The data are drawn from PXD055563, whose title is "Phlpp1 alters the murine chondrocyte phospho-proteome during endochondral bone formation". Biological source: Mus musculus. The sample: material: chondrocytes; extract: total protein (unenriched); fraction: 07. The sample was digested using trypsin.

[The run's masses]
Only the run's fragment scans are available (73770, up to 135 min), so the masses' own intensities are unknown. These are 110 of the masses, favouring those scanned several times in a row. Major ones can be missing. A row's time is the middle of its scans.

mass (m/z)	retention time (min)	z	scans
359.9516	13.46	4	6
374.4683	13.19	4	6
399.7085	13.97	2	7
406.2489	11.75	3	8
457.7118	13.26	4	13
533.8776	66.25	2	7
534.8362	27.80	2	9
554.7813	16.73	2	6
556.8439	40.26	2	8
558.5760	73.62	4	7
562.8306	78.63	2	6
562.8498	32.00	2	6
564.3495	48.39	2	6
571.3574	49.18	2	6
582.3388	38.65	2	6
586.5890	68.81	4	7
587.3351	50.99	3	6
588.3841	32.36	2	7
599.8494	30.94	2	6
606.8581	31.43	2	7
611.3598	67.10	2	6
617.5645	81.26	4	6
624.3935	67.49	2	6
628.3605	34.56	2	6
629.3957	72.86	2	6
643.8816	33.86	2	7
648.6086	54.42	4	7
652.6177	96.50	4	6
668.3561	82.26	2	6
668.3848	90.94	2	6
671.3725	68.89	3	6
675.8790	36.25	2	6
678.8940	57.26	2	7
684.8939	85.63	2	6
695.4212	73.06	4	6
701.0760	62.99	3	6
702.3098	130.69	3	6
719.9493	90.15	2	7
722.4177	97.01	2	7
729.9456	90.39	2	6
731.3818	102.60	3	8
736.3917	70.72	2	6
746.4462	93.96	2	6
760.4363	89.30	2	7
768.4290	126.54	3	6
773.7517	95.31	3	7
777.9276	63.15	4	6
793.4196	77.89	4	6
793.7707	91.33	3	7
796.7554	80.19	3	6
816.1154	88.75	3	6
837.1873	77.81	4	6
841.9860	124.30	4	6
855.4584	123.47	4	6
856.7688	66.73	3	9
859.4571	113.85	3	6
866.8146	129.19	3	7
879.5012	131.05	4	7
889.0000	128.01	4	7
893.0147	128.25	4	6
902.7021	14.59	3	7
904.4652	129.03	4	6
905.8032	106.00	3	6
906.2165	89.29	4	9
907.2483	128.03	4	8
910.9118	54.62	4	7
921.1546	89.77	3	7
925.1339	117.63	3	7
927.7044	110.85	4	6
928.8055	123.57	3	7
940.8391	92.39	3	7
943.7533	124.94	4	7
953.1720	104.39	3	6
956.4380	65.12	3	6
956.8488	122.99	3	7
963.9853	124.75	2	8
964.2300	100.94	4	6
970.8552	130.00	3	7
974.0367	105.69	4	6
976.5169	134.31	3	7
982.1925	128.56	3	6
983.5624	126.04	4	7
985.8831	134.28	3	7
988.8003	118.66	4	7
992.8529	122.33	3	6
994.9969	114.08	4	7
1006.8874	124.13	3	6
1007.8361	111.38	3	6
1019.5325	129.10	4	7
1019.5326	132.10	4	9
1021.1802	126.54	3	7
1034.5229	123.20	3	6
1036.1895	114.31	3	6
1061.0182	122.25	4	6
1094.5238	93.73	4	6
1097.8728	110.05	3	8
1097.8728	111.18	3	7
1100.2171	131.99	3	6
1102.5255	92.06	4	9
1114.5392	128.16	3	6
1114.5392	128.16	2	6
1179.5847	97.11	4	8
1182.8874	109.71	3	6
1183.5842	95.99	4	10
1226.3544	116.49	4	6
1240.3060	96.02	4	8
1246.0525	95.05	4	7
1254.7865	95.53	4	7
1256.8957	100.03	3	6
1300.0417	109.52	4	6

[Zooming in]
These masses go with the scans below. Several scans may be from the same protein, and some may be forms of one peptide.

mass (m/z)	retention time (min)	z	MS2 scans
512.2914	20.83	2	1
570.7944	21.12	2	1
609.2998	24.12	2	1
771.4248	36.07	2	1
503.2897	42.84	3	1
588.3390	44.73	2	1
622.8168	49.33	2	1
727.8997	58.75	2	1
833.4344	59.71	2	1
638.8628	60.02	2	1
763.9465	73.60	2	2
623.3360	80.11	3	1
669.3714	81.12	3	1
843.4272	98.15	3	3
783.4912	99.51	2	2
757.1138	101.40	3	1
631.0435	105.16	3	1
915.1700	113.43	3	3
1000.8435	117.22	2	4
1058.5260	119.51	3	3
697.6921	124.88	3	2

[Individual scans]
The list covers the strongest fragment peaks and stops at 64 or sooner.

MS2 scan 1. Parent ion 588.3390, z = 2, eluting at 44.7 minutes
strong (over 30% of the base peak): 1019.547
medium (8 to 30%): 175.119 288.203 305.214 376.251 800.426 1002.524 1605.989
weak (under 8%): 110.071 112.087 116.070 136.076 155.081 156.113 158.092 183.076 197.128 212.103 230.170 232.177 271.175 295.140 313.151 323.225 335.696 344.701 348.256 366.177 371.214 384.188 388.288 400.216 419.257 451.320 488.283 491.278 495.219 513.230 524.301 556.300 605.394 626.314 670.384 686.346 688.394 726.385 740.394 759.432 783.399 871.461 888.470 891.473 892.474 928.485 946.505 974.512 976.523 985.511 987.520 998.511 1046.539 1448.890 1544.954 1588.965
Peak labels: R-NH3 immonium at 112.087 | y1-NH3+ at 158.092 | y1+ at 175.119 | y2-NH3+ at 271.175 | y2+ at 288.203 | internal PNT-H2O at 295.140 | whole tag at 305.214 | internal PNT at 313.151 | a1+ at 348.256 | b1+ at 376.251 | internal PNTA at 384.188 | y3-NH3+ at 400.216 | y4+ at 488.283 | internal PNTAE at 513.230 | internal PNTAEL at 626.314 | b4-H2O+ at 670.384 | y6-NH3+ at 686.346 | b4+ at 688.394 | b5+ at 759.432 | y7-NH3+ at 783.399 | y7+ at 800.426 | b6+ at 888.470
Shortlist: {"(+304.21)-APNTAELR": "very high"}
From: Proto-oncogene c-Rel (Rel, P15307)

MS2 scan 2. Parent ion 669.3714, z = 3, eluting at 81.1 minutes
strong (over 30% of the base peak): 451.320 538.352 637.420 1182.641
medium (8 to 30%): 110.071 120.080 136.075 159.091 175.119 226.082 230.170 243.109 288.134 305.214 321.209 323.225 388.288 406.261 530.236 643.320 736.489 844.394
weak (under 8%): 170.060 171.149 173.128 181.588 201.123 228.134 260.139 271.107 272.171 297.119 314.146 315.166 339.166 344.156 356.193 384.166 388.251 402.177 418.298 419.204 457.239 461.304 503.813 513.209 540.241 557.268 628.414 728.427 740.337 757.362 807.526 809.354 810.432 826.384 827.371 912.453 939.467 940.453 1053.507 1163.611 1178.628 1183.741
Peak labels: W immonium at 159.091 | internal SL-CO at 173.128 | internal SL at 201.123 | internal LN at 228.134 | internal NQ at 243.109 | a2+ at 260.139 | b2+ at 288.134 | whole tag at 305.214 | internal NQA at 314.146 | internal LNS at 315.166 | internal TNQ at 344.156 | internal NQL at 356.193 | b3-H2O+ at 384.166 | b3+ at 402.177 | y1+ at 451.320 | internal TNQL at 457.239 | b4-NH3+ at 513.209 | b4+ at 530.236 | y2+ at 538.352 | y3+ at 637.420 | b5+ at 643.320 | y4+ at 736.489 | b6-NH3+ at 740.337 | b6+ at 757.362 | y5+ at 807.526 | b7-H2O+ at 826.384 | b7-NH3+ at 827.371 | b7+ at 844.394 | b8-H2O+ at 939.467 | b8-NH3+ at 940.453 | b9-H2O+ at 1053.507
Shortlist: {"WTNQLNSLNQAVVSK(+304.21)": "very high"}
From: COP9 signalosome complex subunit 2 (Cops2, P61202)

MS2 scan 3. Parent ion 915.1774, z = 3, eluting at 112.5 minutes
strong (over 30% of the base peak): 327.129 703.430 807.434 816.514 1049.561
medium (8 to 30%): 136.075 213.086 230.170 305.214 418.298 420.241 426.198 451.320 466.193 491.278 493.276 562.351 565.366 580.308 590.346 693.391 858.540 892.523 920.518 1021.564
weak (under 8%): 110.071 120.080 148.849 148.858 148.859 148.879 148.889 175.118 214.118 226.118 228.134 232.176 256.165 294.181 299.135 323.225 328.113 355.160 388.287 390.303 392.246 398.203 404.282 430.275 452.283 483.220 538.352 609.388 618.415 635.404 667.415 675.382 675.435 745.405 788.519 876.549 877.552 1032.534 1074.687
Peak labels: F immonium at 120.080 | Y immonium at 136.075 | whole tag at 305.214 | a1+ at 390.303 | b1+ at 418.298 | y1+ at 451.320 | y2+ at 538.352 | b2+ at 565.366 | y3+ at 609.388 | b5-H2O+ at 858.540 | b5+ at 876.549 | b7+ at 1074.687
Shortlist: {"(+304.21)-LFPITVVYQPQEADQTASK(+304.21)": "high"}
From: Probable ATP-dependent RNA helicase DHX34 (Dhx34, Q9DBV3)

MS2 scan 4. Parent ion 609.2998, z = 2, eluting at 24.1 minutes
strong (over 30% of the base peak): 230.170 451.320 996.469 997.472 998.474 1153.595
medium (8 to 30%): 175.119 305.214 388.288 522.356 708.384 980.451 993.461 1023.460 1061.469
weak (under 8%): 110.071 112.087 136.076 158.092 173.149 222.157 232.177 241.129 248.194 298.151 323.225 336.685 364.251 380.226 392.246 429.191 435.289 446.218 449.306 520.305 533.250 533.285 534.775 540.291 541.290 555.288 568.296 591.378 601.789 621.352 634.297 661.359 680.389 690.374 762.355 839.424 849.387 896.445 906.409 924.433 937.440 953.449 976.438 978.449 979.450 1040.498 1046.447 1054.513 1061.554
Peak labels: R-NH3 immonium at 112.087 | y1-NH3+ at 158.092 | y1+ at 175.119 | whole tag at 305.214 | a1+ at 364.251 | b1+ at 392.246 | y4-CH4SO+ at 446.218 | b2+ at 520.305 | y5-CH4SO+ at 533.250 | b3+ at 621.352 | y6-CH4SO+ at 634.297 | a4+ at 680.389 | b4-H2O+ at 690.374 | b4+ at 708.384 | y7-CH4SO+ at 762.355 | b5+ at 839.424 | b6+ at 896.445
Shortlist: {"(+304.21)-SQTSMGM(+15.99)R": "high"}
From: Calcium uptake protein 1, mitochondrial (Micu1, Q8VCX5)

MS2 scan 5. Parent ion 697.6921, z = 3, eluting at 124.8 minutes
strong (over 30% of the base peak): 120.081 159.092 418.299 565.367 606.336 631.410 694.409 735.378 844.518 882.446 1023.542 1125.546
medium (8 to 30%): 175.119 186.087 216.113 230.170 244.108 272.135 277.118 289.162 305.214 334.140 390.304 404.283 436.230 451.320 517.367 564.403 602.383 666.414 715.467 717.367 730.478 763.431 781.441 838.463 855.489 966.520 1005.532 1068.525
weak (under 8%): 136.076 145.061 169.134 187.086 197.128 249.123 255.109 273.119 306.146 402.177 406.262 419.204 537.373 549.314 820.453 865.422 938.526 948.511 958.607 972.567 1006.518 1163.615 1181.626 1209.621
Peak labels: F immonium at 120.081 | internal SG at 145.061 | W immonium at 159.092 | y1+ at 175.119 | internal GQ at 186.087 | internal GW-CO at 216.113 | internal GW at 244.108 | internal FE-CO at 249.123 | internal SGQ-H2O at 255.109 | y2-NH3+ at 272.135 | internal SGQ at 273.119 | internal FE at 277.118 | y2+ at 289.162 | whole tag at 305.214 | internal FEG at 334.140 | a1+ at 390.304 | b1+ at 418.299 | y3-NH3+ at 419.204 | y3+ at 436.230 | a2+ at 537.373 | y4+ at 549.314 | b2+ at 565.367 | y5+ at 606.336 | a3+ at 666.414 | b3+ at 694.409 | y6-H2O+ at 717.367 | y6+ at 735.378 | b4-H2O+ at 763.431 | b4+ at 781.441 | b5-H2O+ at 820.453 | b5+ at 838.463 | y7-NH3+ at 865.422 | y7+ at 882.446 | a6+ at 938.526 | b6-H2O+ at 948.511 | b6+ at 966.520 | b7-H2O+ at 1005.532 | b7-NH3+ at 1006.518 | b7+ at 1023.542 | y8+ at 1068.525 | y9+ at 1125.546 | a8+ at 1181.626 | b8+ at 1209.621
Shortlist: {"(+304.21)-LFESGQGWFEGLFNR": "very high"}
From: Envelope protein (A0A0A0U847) (or a close relative)

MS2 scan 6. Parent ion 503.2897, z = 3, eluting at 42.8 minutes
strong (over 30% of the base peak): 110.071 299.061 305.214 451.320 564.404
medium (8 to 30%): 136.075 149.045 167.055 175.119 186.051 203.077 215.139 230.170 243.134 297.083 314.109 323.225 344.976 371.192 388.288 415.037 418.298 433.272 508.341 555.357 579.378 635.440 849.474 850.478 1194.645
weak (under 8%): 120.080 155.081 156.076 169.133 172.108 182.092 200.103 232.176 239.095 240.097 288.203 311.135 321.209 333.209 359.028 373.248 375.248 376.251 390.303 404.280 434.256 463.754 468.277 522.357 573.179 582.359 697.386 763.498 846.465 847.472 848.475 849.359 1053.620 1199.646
Peak labels: H immonium at 110.071 | whole tag at 305.214 | b3-H2O++ at 333.209 | a1+ at 390.303 | b1+ at 418.298 | y1+ at 451.320 | b5++ at 463.754 | b2+ at 555.357 | y2+ at 582.359 | y3+ at 697.386
Shortlist: {"(+304.21)-LHQQDMK(+304.21)": "moderate", "(+304.21)-YSSQRMK(+304.21)": "very low"}
From: Microtubule-associated tumor suppressor 1 homolog (Mtus1, Q5HZI1), if the peptide is right

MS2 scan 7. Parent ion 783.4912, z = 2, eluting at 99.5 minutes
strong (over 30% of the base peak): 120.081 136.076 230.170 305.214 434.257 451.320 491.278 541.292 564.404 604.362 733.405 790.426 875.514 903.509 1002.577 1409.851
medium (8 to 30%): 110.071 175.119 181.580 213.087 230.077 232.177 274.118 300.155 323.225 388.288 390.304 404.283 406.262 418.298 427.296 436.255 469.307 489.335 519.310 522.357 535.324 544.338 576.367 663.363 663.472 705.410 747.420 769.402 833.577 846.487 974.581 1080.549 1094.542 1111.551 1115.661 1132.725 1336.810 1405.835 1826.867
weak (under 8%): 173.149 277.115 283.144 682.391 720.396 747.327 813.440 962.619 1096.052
Peak labels: internal GLE at 300.155 | whole tag at 305.214 | a1+ at 406.262 | b1+ at 434.257 | y1+ at 451.320 | b2+ at 491.278 | y2+ at 564.404 | a3+ at 576.367 | b3+ at 604.362 | y3+ at 663.472 | a4+ at 705.410 | b4+ at 733.405 | b5+ at 790.426 | y5+ at 833.577 | a6+ at 875.514 | b6+ at 903.509 | y6+ at 962.619 | a7+ at 974.581 | b7+ at 1002.577 | b8+ at 1115.661 | y8+ at 1132.725
Shortlist: {"(+304.21)-EGLEGLVLK(+304.21)": "very high"}
From: DNA ligase 3 (Lig3, P97386)

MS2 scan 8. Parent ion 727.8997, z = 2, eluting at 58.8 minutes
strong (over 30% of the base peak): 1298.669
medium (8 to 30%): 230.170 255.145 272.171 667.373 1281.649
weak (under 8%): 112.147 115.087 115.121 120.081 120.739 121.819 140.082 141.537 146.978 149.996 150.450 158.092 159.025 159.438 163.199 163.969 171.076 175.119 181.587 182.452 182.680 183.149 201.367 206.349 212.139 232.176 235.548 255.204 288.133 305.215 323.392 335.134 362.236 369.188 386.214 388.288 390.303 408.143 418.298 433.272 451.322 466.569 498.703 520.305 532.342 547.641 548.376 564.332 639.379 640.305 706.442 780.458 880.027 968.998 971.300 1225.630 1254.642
Peak labels: F immonium at 120.081 | y1-NH3+ at 158.092 | y1+ at 175.119 | y2-NH3+ at 255.145 | y2+ at 272.171 | whole tag at 305.215 | b1+ at 362.236 | y3-NH3+ at 369.188 | y3+ at 386.214 | b2+ at 433.272 | b3+ at 520.305 | a4+ at 639.379 | b4+ at 667.373 | b5+ at 780.458
Shortlist: {"(+304.21)-GASFITSTNPR": "very high"}
From: DNA ligase 3 (Lig3, P97386)

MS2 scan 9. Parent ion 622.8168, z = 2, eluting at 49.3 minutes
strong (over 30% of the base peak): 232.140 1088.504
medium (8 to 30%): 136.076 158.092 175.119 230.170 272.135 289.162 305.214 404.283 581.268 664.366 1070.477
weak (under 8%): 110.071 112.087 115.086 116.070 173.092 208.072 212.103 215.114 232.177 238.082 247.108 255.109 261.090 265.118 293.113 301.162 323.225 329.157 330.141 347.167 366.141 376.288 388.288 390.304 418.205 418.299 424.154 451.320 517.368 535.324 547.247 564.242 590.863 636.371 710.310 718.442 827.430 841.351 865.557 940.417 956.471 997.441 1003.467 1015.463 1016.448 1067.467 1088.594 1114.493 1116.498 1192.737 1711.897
Peak labels: R-NH3 immonium at 112.087 | Y immonium at 136.076 | y1-NH3+ at 158.092 | y1+ at 175.119 | y2-NH3+ at 272.135 | y2+ at 289.162 | whole tag at 305.214 | a1+ at 376.288 | b1+ at 404.283 | y3+ at 418.205 | internal MEY at 424.154 | b2+ at 535.324 | y4-NH3+ at 564.242 | y4+ at 581.268 | a3+ at 636.371 | b3+ at 664.366 | y5+ at 710.310 | b4+ at 827.430 | y6+ at 841.351 | b5+ at 956.471
Shortlist: {"(+304.21)-VMEYENR": "very high"}
From: Calcium uptake protein 1, mitochondrial (Micu1, Q8VCX5)

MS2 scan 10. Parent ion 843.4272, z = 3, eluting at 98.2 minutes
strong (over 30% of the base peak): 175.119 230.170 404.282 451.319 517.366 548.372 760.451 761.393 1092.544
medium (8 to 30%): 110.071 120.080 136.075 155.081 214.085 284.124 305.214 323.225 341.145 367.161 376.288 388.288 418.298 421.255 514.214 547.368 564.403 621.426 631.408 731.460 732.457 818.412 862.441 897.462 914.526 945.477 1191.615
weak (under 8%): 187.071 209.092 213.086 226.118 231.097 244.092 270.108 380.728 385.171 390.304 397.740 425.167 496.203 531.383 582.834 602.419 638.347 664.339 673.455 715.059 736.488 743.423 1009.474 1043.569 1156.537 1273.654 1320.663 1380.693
Peak labels: F immonium at 120.080 | internal PG at 155.081 | y1+ at 175.119 | internal GE at 187.071 | internal ET-H2O at 213.086 | internal PQ at 226.118 | internal ET at 231.097 | internal NE at 244.092 | internal EPG at 284.124 | whole tag at 305.214 | internal NEP at 341.145 | a1+ at 376.288 | internal PGET at 385.171 | b1+ at 404.282 | y3+ at 421.255 | internal PGETE at 514.214 | b2+ at 517.366 | b3+ at 631.408 | y5+ at 664.339 | a4+ at 732.457 | b4-NH3+ at 743.423 | b4+ at 760.451 | y6+ at 761.393 | y7+ at 862.441 | b6+ at 914.526 | y8-CH4SO+ at 945.477 | y8+ at 1009.474 | b7+ at 1043.569 | y9-CH4SO+ at 1092.544 | y9+ at 1156.537 | y10-CH4SO+ at 1191.615 | b9+ at 1273.654 | y11-CH4SO+ at 1320.663
Shortlist: {"(+304.21)-VINEPGETEVFM(+15.99)TPQDFVR": "very high"}
From: Calcium uptake protein 1, mitochondrial (Micu1, Q8VCX5)

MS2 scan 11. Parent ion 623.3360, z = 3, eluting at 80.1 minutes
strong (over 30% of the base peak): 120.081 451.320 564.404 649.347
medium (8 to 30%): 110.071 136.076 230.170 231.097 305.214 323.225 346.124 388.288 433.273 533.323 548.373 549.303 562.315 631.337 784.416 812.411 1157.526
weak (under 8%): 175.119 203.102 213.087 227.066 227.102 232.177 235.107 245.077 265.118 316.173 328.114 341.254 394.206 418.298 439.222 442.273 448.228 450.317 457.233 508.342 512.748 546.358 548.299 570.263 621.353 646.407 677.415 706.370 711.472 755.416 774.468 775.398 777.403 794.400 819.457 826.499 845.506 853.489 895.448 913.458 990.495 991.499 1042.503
Peak labels: F immonium at 120.081 | Y immonium at 136.076 | internal TE-CO at 203.102 | internal TE-H2O at 213.087 | internal ED-H2O at 227.066 | internal TE at 231.097 | internal ED at 245.077 | internal YT at 265.118 | whole tag at 305.214 | internal TED-H2O at 328.114 | internal TED at 346.124 | b1+ at 433.273 | y1+ at 451.320 | b2+ at 562.315 | y2+ at 564.404 | a3+ at 621.353 | b3-H2O+ at 631.337 | b3+ at 649.347 | y3+ at 711.472 | a4+ at 784.416 | b4-H2O+ at 794.400 | b4+ at 812.411 | y4+ at 826.499 | b5-H2O+ at 895.448 | b5+ at 913.458 | b6+ at 1042.503 | b7+ at 1157.526
Shortlist: {"(+304.21)-QESYTEDFIK(+304.21)": "very high"}
From: Small ribosomal subunit protein uS9m (Mrps9, Q9D7N3)

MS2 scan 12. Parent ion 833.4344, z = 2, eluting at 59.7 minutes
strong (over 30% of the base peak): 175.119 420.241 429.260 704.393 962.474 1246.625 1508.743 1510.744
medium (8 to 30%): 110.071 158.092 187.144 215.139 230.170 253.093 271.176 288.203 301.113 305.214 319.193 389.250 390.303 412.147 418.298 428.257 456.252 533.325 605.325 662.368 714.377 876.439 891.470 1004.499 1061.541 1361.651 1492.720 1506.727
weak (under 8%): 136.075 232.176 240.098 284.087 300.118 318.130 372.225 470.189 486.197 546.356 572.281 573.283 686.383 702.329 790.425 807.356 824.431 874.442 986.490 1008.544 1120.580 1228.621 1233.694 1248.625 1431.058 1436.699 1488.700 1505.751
Peak labels: y1-NH3+ at 158.092 | y1+ at 175.119 | internal TI-CO at 187.144 | internal TI at 215.139 | y2-NH3+ at 271.176 | y2+ at 288.203 | internal SET-H2O at 300.118 | internal QGD at 301.113 | whole tag at 305.214 | internal SET at 318.130 | y3-NH3+ at 372.225 | y3+ at 389.250 | b1+ at 420.241 | b2+ at 533.325 | y5+ at 605.325 | b3+ at 662.368 | y6-H2O+ at 686.383 | y6+ at 704.393 | b4+ at 790.425 | p-H2O++ at 824.431 | y8+ at 876.439 | b6+ at 962.474 | y9-H2O+ at 986.490 | y9+ at 1004.499 | b7+ at 1061.541 | y11-H2O+ at 1228.621 | y11+ at 1246.625
Shortlist: {"(+304.21)-DLEQGDVSETIR": "very high"}
From: DNA ligase 3 (Lig3, P97386)

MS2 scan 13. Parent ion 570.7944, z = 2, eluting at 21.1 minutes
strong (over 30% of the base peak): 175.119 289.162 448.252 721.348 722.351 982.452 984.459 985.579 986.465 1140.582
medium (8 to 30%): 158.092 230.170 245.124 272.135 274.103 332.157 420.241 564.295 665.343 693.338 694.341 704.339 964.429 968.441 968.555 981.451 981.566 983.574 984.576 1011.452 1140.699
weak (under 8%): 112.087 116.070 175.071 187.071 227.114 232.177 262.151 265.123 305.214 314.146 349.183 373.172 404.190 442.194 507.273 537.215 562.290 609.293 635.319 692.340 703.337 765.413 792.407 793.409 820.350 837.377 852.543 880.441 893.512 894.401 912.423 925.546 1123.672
Peak labels: R-NH3 immonium at 112.087 | y1-NH3+ at 158.092 | y1+ at 175.119 | y2-NH3+ at 245.124 | y2+ at 262.151 | internal SGE at 274.103 | whole tag at 305.214 | y3-NH3+ at 332.157 | y3+ at 349.183 | internal SGEV at 373.172 | b1+ at 420.241 | y4+ at 448.252 | b2+ at 507.273 | b3+ at 564.295 | a4+ at 665.343 | b4+ at 693.338 | y7-H2O+ at 703.337 | y7+ at 721.348 | b5+ at 792.407 | p+ at 1140.582
Shortlist: {"(+304.21)-DSGEVSSR": "very high"}
From: Calcium uptake protein 1, mitochondrial (Micu1, Q8VCX5)

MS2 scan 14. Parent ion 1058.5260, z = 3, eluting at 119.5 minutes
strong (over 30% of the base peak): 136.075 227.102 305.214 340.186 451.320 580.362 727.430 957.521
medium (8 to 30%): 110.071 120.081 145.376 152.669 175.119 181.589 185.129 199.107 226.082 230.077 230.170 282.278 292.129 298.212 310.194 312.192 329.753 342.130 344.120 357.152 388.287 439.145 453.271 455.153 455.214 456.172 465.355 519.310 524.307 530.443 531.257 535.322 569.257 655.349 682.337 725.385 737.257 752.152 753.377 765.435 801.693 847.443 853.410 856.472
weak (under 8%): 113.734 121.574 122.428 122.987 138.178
Peak labels: F immonium at 120.081 | Y immonium at 136.075 | b2+ at 230.077 | internal ILA at 298.212 | whole tag at 305.214 | internal PEI at 340.186 | internal DPE at 342.130 | internal NND at 344.120 | internal QNN at 357.152 | b4-NH3+ at 439.145 | y1+ at 451.320 | internal PEIL at 453.271 | internal DPEI at 455.214 | b4+ at 456.172 | internal PEILA at 524.307 | b5+ at 569.257 | y2+ at 580.362 | internal PEILAM at 655.349 | b6+ at 682.337 | a7+ at 725.385 | y3+ at 727.430 | b7+ at 753.377 | y4+ at 856.472 | y5+ at 957.521
Shortlist: {"NDPEILAMTNLVSAYQNNDITEFEK(+304.21)": "high"}
From: COP9 signalosome complex subunit 2 (Cops2, P61202)

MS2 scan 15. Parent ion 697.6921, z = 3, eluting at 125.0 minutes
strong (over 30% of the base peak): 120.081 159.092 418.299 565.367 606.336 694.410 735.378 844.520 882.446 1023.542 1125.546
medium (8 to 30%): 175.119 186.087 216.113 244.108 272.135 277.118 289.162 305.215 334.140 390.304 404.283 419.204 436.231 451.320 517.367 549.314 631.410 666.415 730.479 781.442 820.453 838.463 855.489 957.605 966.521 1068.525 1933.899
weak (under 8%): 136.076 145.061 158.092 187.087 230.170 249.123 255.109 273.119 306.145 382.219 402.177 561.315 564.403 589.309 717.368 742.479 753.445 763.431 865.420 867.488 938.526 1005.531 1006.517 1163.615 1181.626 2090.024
Same precursor as scan 5 and at about the same time. Shared peaks include scan 5's y2+, y3+, y4+, y5+, y6+, y7+, y8+ and y9+.
Peak labels: F immonium at 120.081 | internal SG at 145.061 | y1-NH3+ at 158.092 | W immonium at 159.092 | y1+ at 175.119 | internal GQ at 186.087 | internal GW-CO at 216.113 | internal GW at 244.108 | internal FE-CO at 249.123 | internal SGQ-H2O at 255.109 | y2-NH3+ at 272.135 | internal SGQ at 273.119 | internal FE at 277.118 | y2+ at 289.162 | whole tag at 305.215 | internal FEG at 334.140 | a1+ at 390.304 | b1+ at 418.299 | y3-NH3+ at 419.204 | y3+ at 436.231 | y4+ at 549.314 | b2+ at 565.367 | y5-NH3+ at 589.309 | y5+ at 606.336 | a3+ at 666.415 | b3+ at 694.410 | y6-H2O+ at 717.368 | y6+ at 735.378 | a4+ at 753.445 | b4-H2O+ at 763.431 | b4+ at 781.442 | b5-H2O+ at 820.453 | b5+ at 838.463 | y7-NH3+ at 865.420 | y7+ at 882.446 | a6+ at 938.526 | b6+ at 966.521 | b7-H2O+ at 1005.531 | b7-NH3+ at 1006.517 | b7+ at 1023.542 | y8+ at 1068.525 | y9+ at 1125.546
Shortlist: {"(+304.21)-LFESGQGWFEGLFNR": "very high"}
From: Envelope protein (A0A0A0U847) (or a close relative)

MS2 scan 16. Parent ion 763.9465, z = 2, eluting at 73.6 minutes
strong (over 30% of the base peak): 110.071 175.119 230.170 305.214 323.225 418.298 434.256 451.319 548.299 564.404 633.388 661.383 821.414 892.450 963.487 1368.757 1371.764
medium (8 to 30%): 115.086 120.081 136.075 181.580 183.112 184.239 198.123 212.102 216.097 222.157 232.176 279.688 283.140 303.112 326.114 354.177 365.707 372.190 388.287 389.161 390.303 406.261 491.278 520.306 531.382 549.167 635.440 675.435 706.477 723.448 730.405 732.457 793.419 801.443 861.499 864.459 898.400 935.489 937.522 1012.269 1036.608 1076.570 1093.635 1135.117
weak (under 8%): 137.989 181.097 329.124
Peak labels: internal C(+57.02)AA at 303.112 | whole tag at 305.214 | a1+ at 406.261 | b1+ at 434.256 | y1+ at 451.319 | b2+ at 491.278 | a3+ at 520.306 | b3+ at 548.299 | y2+ at 564.404 | a4+ at 633.388 | y3+ at 635.440 | b4+ at 661.383 | y4+ at 706.477 | a5+ at 793.419 | b5+ at 821.414 | a6+ at 864.459 | b6+ at 892.450 | a7+ at 935.489 | b7+ at 963.487 | y7+ at 1036.608 | b8+ at 1076.570 | y8+ at 1093.635
Shortlist: {"(+304.21)-EGGLC(+57.02)AALK(+304.21)": "very high"}
From: Envelope protein (A0A0A0U847) (or a close relative)

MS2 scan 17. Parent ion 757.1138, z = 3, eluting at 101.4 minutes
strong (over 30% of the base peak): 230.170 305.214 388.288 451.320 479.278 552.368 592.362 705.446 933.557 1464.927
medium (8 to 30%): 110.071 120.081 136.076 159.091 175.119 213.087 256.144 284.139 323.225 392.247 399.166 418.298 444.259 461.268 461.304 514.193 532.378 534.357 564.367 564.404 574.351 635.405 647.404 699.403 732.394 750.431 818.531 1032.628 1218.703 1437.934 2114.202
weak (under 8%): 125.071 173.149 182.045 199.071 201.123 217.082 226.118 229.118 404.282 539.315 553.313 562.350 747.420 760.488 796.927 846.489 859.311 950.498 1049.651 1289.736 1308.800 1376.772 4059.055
Peak labels: none made
Shortlist: unidentified
Some peaks fit a peptide that may have been co-isolated: (+304.21)-SSILLDVK(+304.21)PWDDETDM(+15.99)TK(+304.21) (4+), giving y1+ at 451.320 | b2+ at 479.278 | y2+ at 552.368 | b3+ at 592.362 | y3+ at 699.403 | b4+ at 705.446 | b5+ at 818.531 | b6+ at 933.557 | b7+ at 1032.628 | b8+ at 1464.927

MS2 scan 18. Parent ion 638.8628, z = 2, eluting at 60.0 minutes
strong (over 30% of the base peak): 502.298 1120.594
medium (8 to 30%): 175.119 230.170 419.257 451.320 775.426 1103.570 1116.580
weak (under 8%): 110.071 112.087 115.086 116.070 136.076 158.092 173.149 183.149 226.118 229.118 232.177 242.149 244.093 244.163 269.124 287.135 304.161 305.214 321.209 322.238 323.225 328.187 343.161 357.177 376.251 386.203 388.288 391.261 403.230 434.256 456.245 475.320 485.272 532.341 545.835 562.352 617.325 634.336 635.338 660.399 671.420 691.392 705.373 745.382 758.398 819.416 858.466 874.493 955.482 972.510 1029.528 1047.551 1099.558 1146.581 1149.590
Peak labels: R-NH3 immonium at 112.087 | y1-NH3+ at 158.092 | y1+ at 175.119 | y2-NH3+ at 287.135 | y2+ at 304.161 | whole tag at 305.214 | internal VVE at 328.187 | internal QDV at 343.161 | internal LQD at 357.177 | y3-NH3+ at 386.203 | a1+ at 391.261 | y3+ at 403.230 | b1+ at 419.257 | internal LQDV at 456.245 | y4-NH3+ at 485.272 | y4+ at 502.298 | b2+ at 532.341 | y5+ at 617.325 | b3+ at 660.399 | y6+ at 745.382 | b4-NH3+ at 758.398 | b4+ at 775.426 | y7+ at 858.466 | b5+ at 874.493
Shortlist: {"(+304.21)-NLQDVVER": "very high"}
From: DNA ligase 3 (Lig3, P97386)

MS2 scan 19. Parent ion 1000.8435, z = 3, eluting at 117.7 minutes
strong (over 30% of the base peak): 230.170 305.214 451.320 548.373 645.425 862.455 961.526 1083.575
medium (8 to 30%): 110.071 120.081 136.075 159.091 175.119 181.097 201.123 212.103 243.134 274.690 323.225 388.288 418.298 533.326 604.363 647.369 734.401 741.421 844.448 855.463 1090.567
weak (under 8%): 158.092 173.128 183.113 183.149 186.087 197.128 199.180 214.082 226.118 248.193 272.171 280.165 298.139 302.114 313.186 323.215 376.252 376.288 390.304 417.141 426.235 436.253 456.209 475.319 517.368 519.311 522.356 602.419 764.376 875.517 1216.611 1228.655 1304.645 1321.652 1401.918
Peak labels: none made
Shortlist: unassigned

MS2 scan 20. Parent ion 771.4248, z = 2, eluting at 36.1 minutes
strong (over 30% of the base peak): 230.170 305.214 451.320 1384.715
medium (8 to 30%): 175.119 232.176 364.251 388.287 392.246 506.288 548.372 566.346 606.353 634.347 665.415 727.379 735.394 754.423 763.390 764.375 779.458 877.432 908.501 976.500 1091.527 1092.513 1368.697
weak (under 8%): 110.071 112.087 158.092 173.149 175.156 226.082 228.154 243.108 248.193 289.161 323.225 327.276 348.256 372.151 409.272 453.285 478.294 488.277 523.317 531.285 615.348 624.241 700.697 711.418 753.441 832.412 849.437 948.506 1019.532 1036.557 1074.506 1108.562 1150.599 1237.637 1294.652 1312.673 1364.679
Peak labels: internal NQ at 243.108 | whole tag at 305.214 | a1+ at 364.251 | internal NQE at 372.151 | b1+ at 392.246 | y1+ at 451.320 | a2+ at 478.294 | b2-H2O+ at 488.277 | b2+ at 506.288 | y2+ at 566.346 | a3+ at 606.353 | b3+ at 634.347 | y3+ at 665.415 | a4+ at 735.394 | b4+ at 763.390 | y4+ at 779.458 | a5+ at 849.437 | b5+ at 877.432 | y5+ at 908.501 | a6+ at 948.506 | b6+ at 976.500 | y6-NH3+ at 1019.532 | y6+ at 1036.557 | b7-NH3+ at 1074.506 | b7+ at 1091.527 | y7+ at 1150.599
Shortlist: {"(+304.21)-SNQENVDK(+304.21)": "very high"}
From: Microtubule-associated tumor suppressor 1 homolog (Mtus1, Q5HZI1)

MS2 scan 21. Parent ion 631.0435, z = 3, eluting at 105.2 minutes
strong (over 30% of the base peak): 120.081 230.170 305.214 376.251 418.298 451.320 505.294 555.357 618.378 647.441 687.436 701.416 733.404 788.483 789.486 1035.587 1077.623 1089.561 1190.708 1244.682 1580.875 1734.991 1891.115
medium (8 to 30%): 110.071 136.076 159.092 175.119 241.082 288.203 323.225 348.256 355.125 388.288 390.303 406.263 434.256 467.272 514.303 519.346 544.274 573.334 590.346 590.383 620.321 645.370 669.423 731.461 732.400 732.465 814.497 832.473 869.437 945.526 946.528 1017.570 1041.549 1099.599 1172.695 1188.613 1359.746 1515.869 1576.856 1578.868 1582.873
Peak labels: whole tag at 305.214 | a1+ at 348.256 | b1+ at 376.251 | y1+ at 451.320 | y3+ at 647.441 | b4+ at 701.416 | b5+ at 814.497 | y7+ at 1077.623 | y8-H2O+ at 1172.695 | y8+ at 1190.708 | b9+ at 1244.682 | y11+ at 1515.869 | p+ at 1891.115
Shortlist: {"(+304.21)-APLDIPVPDPVK(+304.21) plus a sodium ion in place of a proton (+21.982 Da), site not determined": "low"}
From: Proteasome activator complex subunit 1 (Psme1, P97371), if the peptide is right

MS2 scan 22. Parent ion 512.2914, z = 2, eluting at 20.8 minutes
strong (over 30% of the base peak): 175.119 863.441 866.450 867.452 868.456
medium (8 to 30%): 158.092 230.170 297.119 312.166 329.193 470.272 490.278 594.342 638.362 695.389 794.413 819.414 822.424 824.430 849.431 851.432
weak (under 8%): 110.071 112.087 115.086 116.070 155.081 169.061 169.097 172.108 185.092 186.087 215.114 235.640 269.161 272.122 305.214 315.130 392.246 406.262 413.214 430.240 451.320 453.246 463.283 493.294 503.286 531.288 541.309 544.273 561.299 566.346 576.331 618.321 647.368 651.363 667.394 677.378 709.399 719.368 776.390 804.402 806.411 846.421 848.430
Peak labels: R-NH3 immonium at 112.087 | y1-NH3+ at 158.092 | y1+ at 175.119 | y2-NH3+ at 215.114 | whole tag at 305.214 | y3-NH3+ at 312.166 | y3+ at 329.193 | b1+ at 406.262 | y4-NH3+ at 413.214 | y4+ at 430.240 | b2+ at 493.294 | p-H2O++ at 503.286 | y5+ at 531.288 | a3+ at 566.346 | b3-H2O+ at 576.331 | b3+ at 594.342 | y6+ at 618.321 | a4+ at 667.394 | b4-H2O+ at 677.378 | b4+ at 695.389
Shortlist: {"(+304.21)-TSTTPGR": "very high"}
From: Microtubule-associated tumor suppressor 1 homolog (Mtus1, Q5HZI1)

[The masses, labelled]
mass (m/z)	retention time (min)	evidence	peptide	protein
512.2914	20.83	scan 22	(+304.21)-TSTTPGR	Mtus1
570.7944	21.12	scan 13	(+304.21)-DSGEVSSR	Micu1
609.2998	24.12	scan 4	(+304.21)-SQTSMGM(+15.99)R	Micu1
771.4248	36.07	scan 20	(+304.21)-SNQENVDK(+304.21)	Mtus1
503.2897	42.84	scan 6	(+304.21)-LHQQDMK(+304.21) (uncertain)	Mtus1, if the peptide is right
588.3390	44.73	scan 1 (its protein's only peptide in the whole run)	(+304.21)-APNTAELR	Rel (rests on one peptide)
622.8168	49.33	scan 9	(+304.21)-VMEYENR	Micu1
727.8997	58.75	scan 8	(+304.21)-GASFITSTNPR	Lig3
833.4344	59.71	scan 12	(+304.21)-DLEQGDVSETIR	Lig3
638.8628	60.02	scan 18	(+304.21)-NLQDVVER	Lig3
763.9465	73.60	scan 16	(+304.21)-EGGLC(+57.02)AALK(+304.21)	Envelope protein (A0A0A0U847) (or a close relative)
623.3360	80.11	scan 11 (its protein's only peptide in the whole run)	(+304.21)-QESYTEDFIK(+304.21)	Mrps9 (rests on one peptide)
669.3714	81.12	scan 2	WTNQLNSLNQAVVSK(+304.21)	Cops2
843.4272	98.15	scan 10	(+304.21)-VINEPGETEVFM(+15.99)TPQDFVR	Micu1
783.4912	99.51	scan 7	(+304.21)-EGLEGLVLK(+304.21)	Lig3
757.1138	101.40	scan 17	unknown	-
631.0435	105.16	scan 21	(+304.21)-APLDIPVPDPVK(+304.21), carrying a sodium ion in place of a proton (+21.982 Da) at an undetermined site (only a guess)	Psme1, if the peptide is right
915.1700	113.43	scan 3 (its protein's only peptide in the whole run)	(+304.21)-LFPITVVYQPQEADQTASK(+304.21)	Dhx34 (rests on one peptide)
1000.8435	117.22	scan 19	unknown	-
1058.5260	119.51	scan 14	NDPEILAMTNLVSAYQNNDITEFEK(+304.21)	Cops2
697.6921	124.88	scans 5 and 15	(+304.21)-LFESGQGWFEGLFNR	Envelope protein (A0A0A0U847) (or a close relative)

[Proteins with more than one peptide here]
- Scans 2 and 14: 2 peptides of COP9 signalosome complex subunit 2 (Cops2, P61202). These scans cover residues 304-328 and 427-441 of its 443 residues.
- Scans 4, 9, 10 and 13: 4 peptides of Calcium uptake protein 1, mitochondrial (Micu1, Q8VCX5). These scans cover residues 78-85, 113-119, 138-156 and 254-261 of its 477 residues.
- Scans 5, 15 and 16: 2 peptides of Envelope protein (A0A0A0U847). These scans cover residues 522-530 and 560-574 of its 641 residues. Each could also come from a close relative.
- Scans 7, 8, 12 and 18: 4 peptides of DNA ligase 3 (Lig3, P97386). These scans cover residues 215-225, 349-360, 451-458 and 657-665 of its 1015 residues.
- Scans 20 and 22: 2 peptides of Microtubule-associated tumor suppressor 1 homolog (Mtus1, Q5HZI1). These scans cover residues 602-609 and 694-700 of its 1210 residues. Scan 6 may belong here too.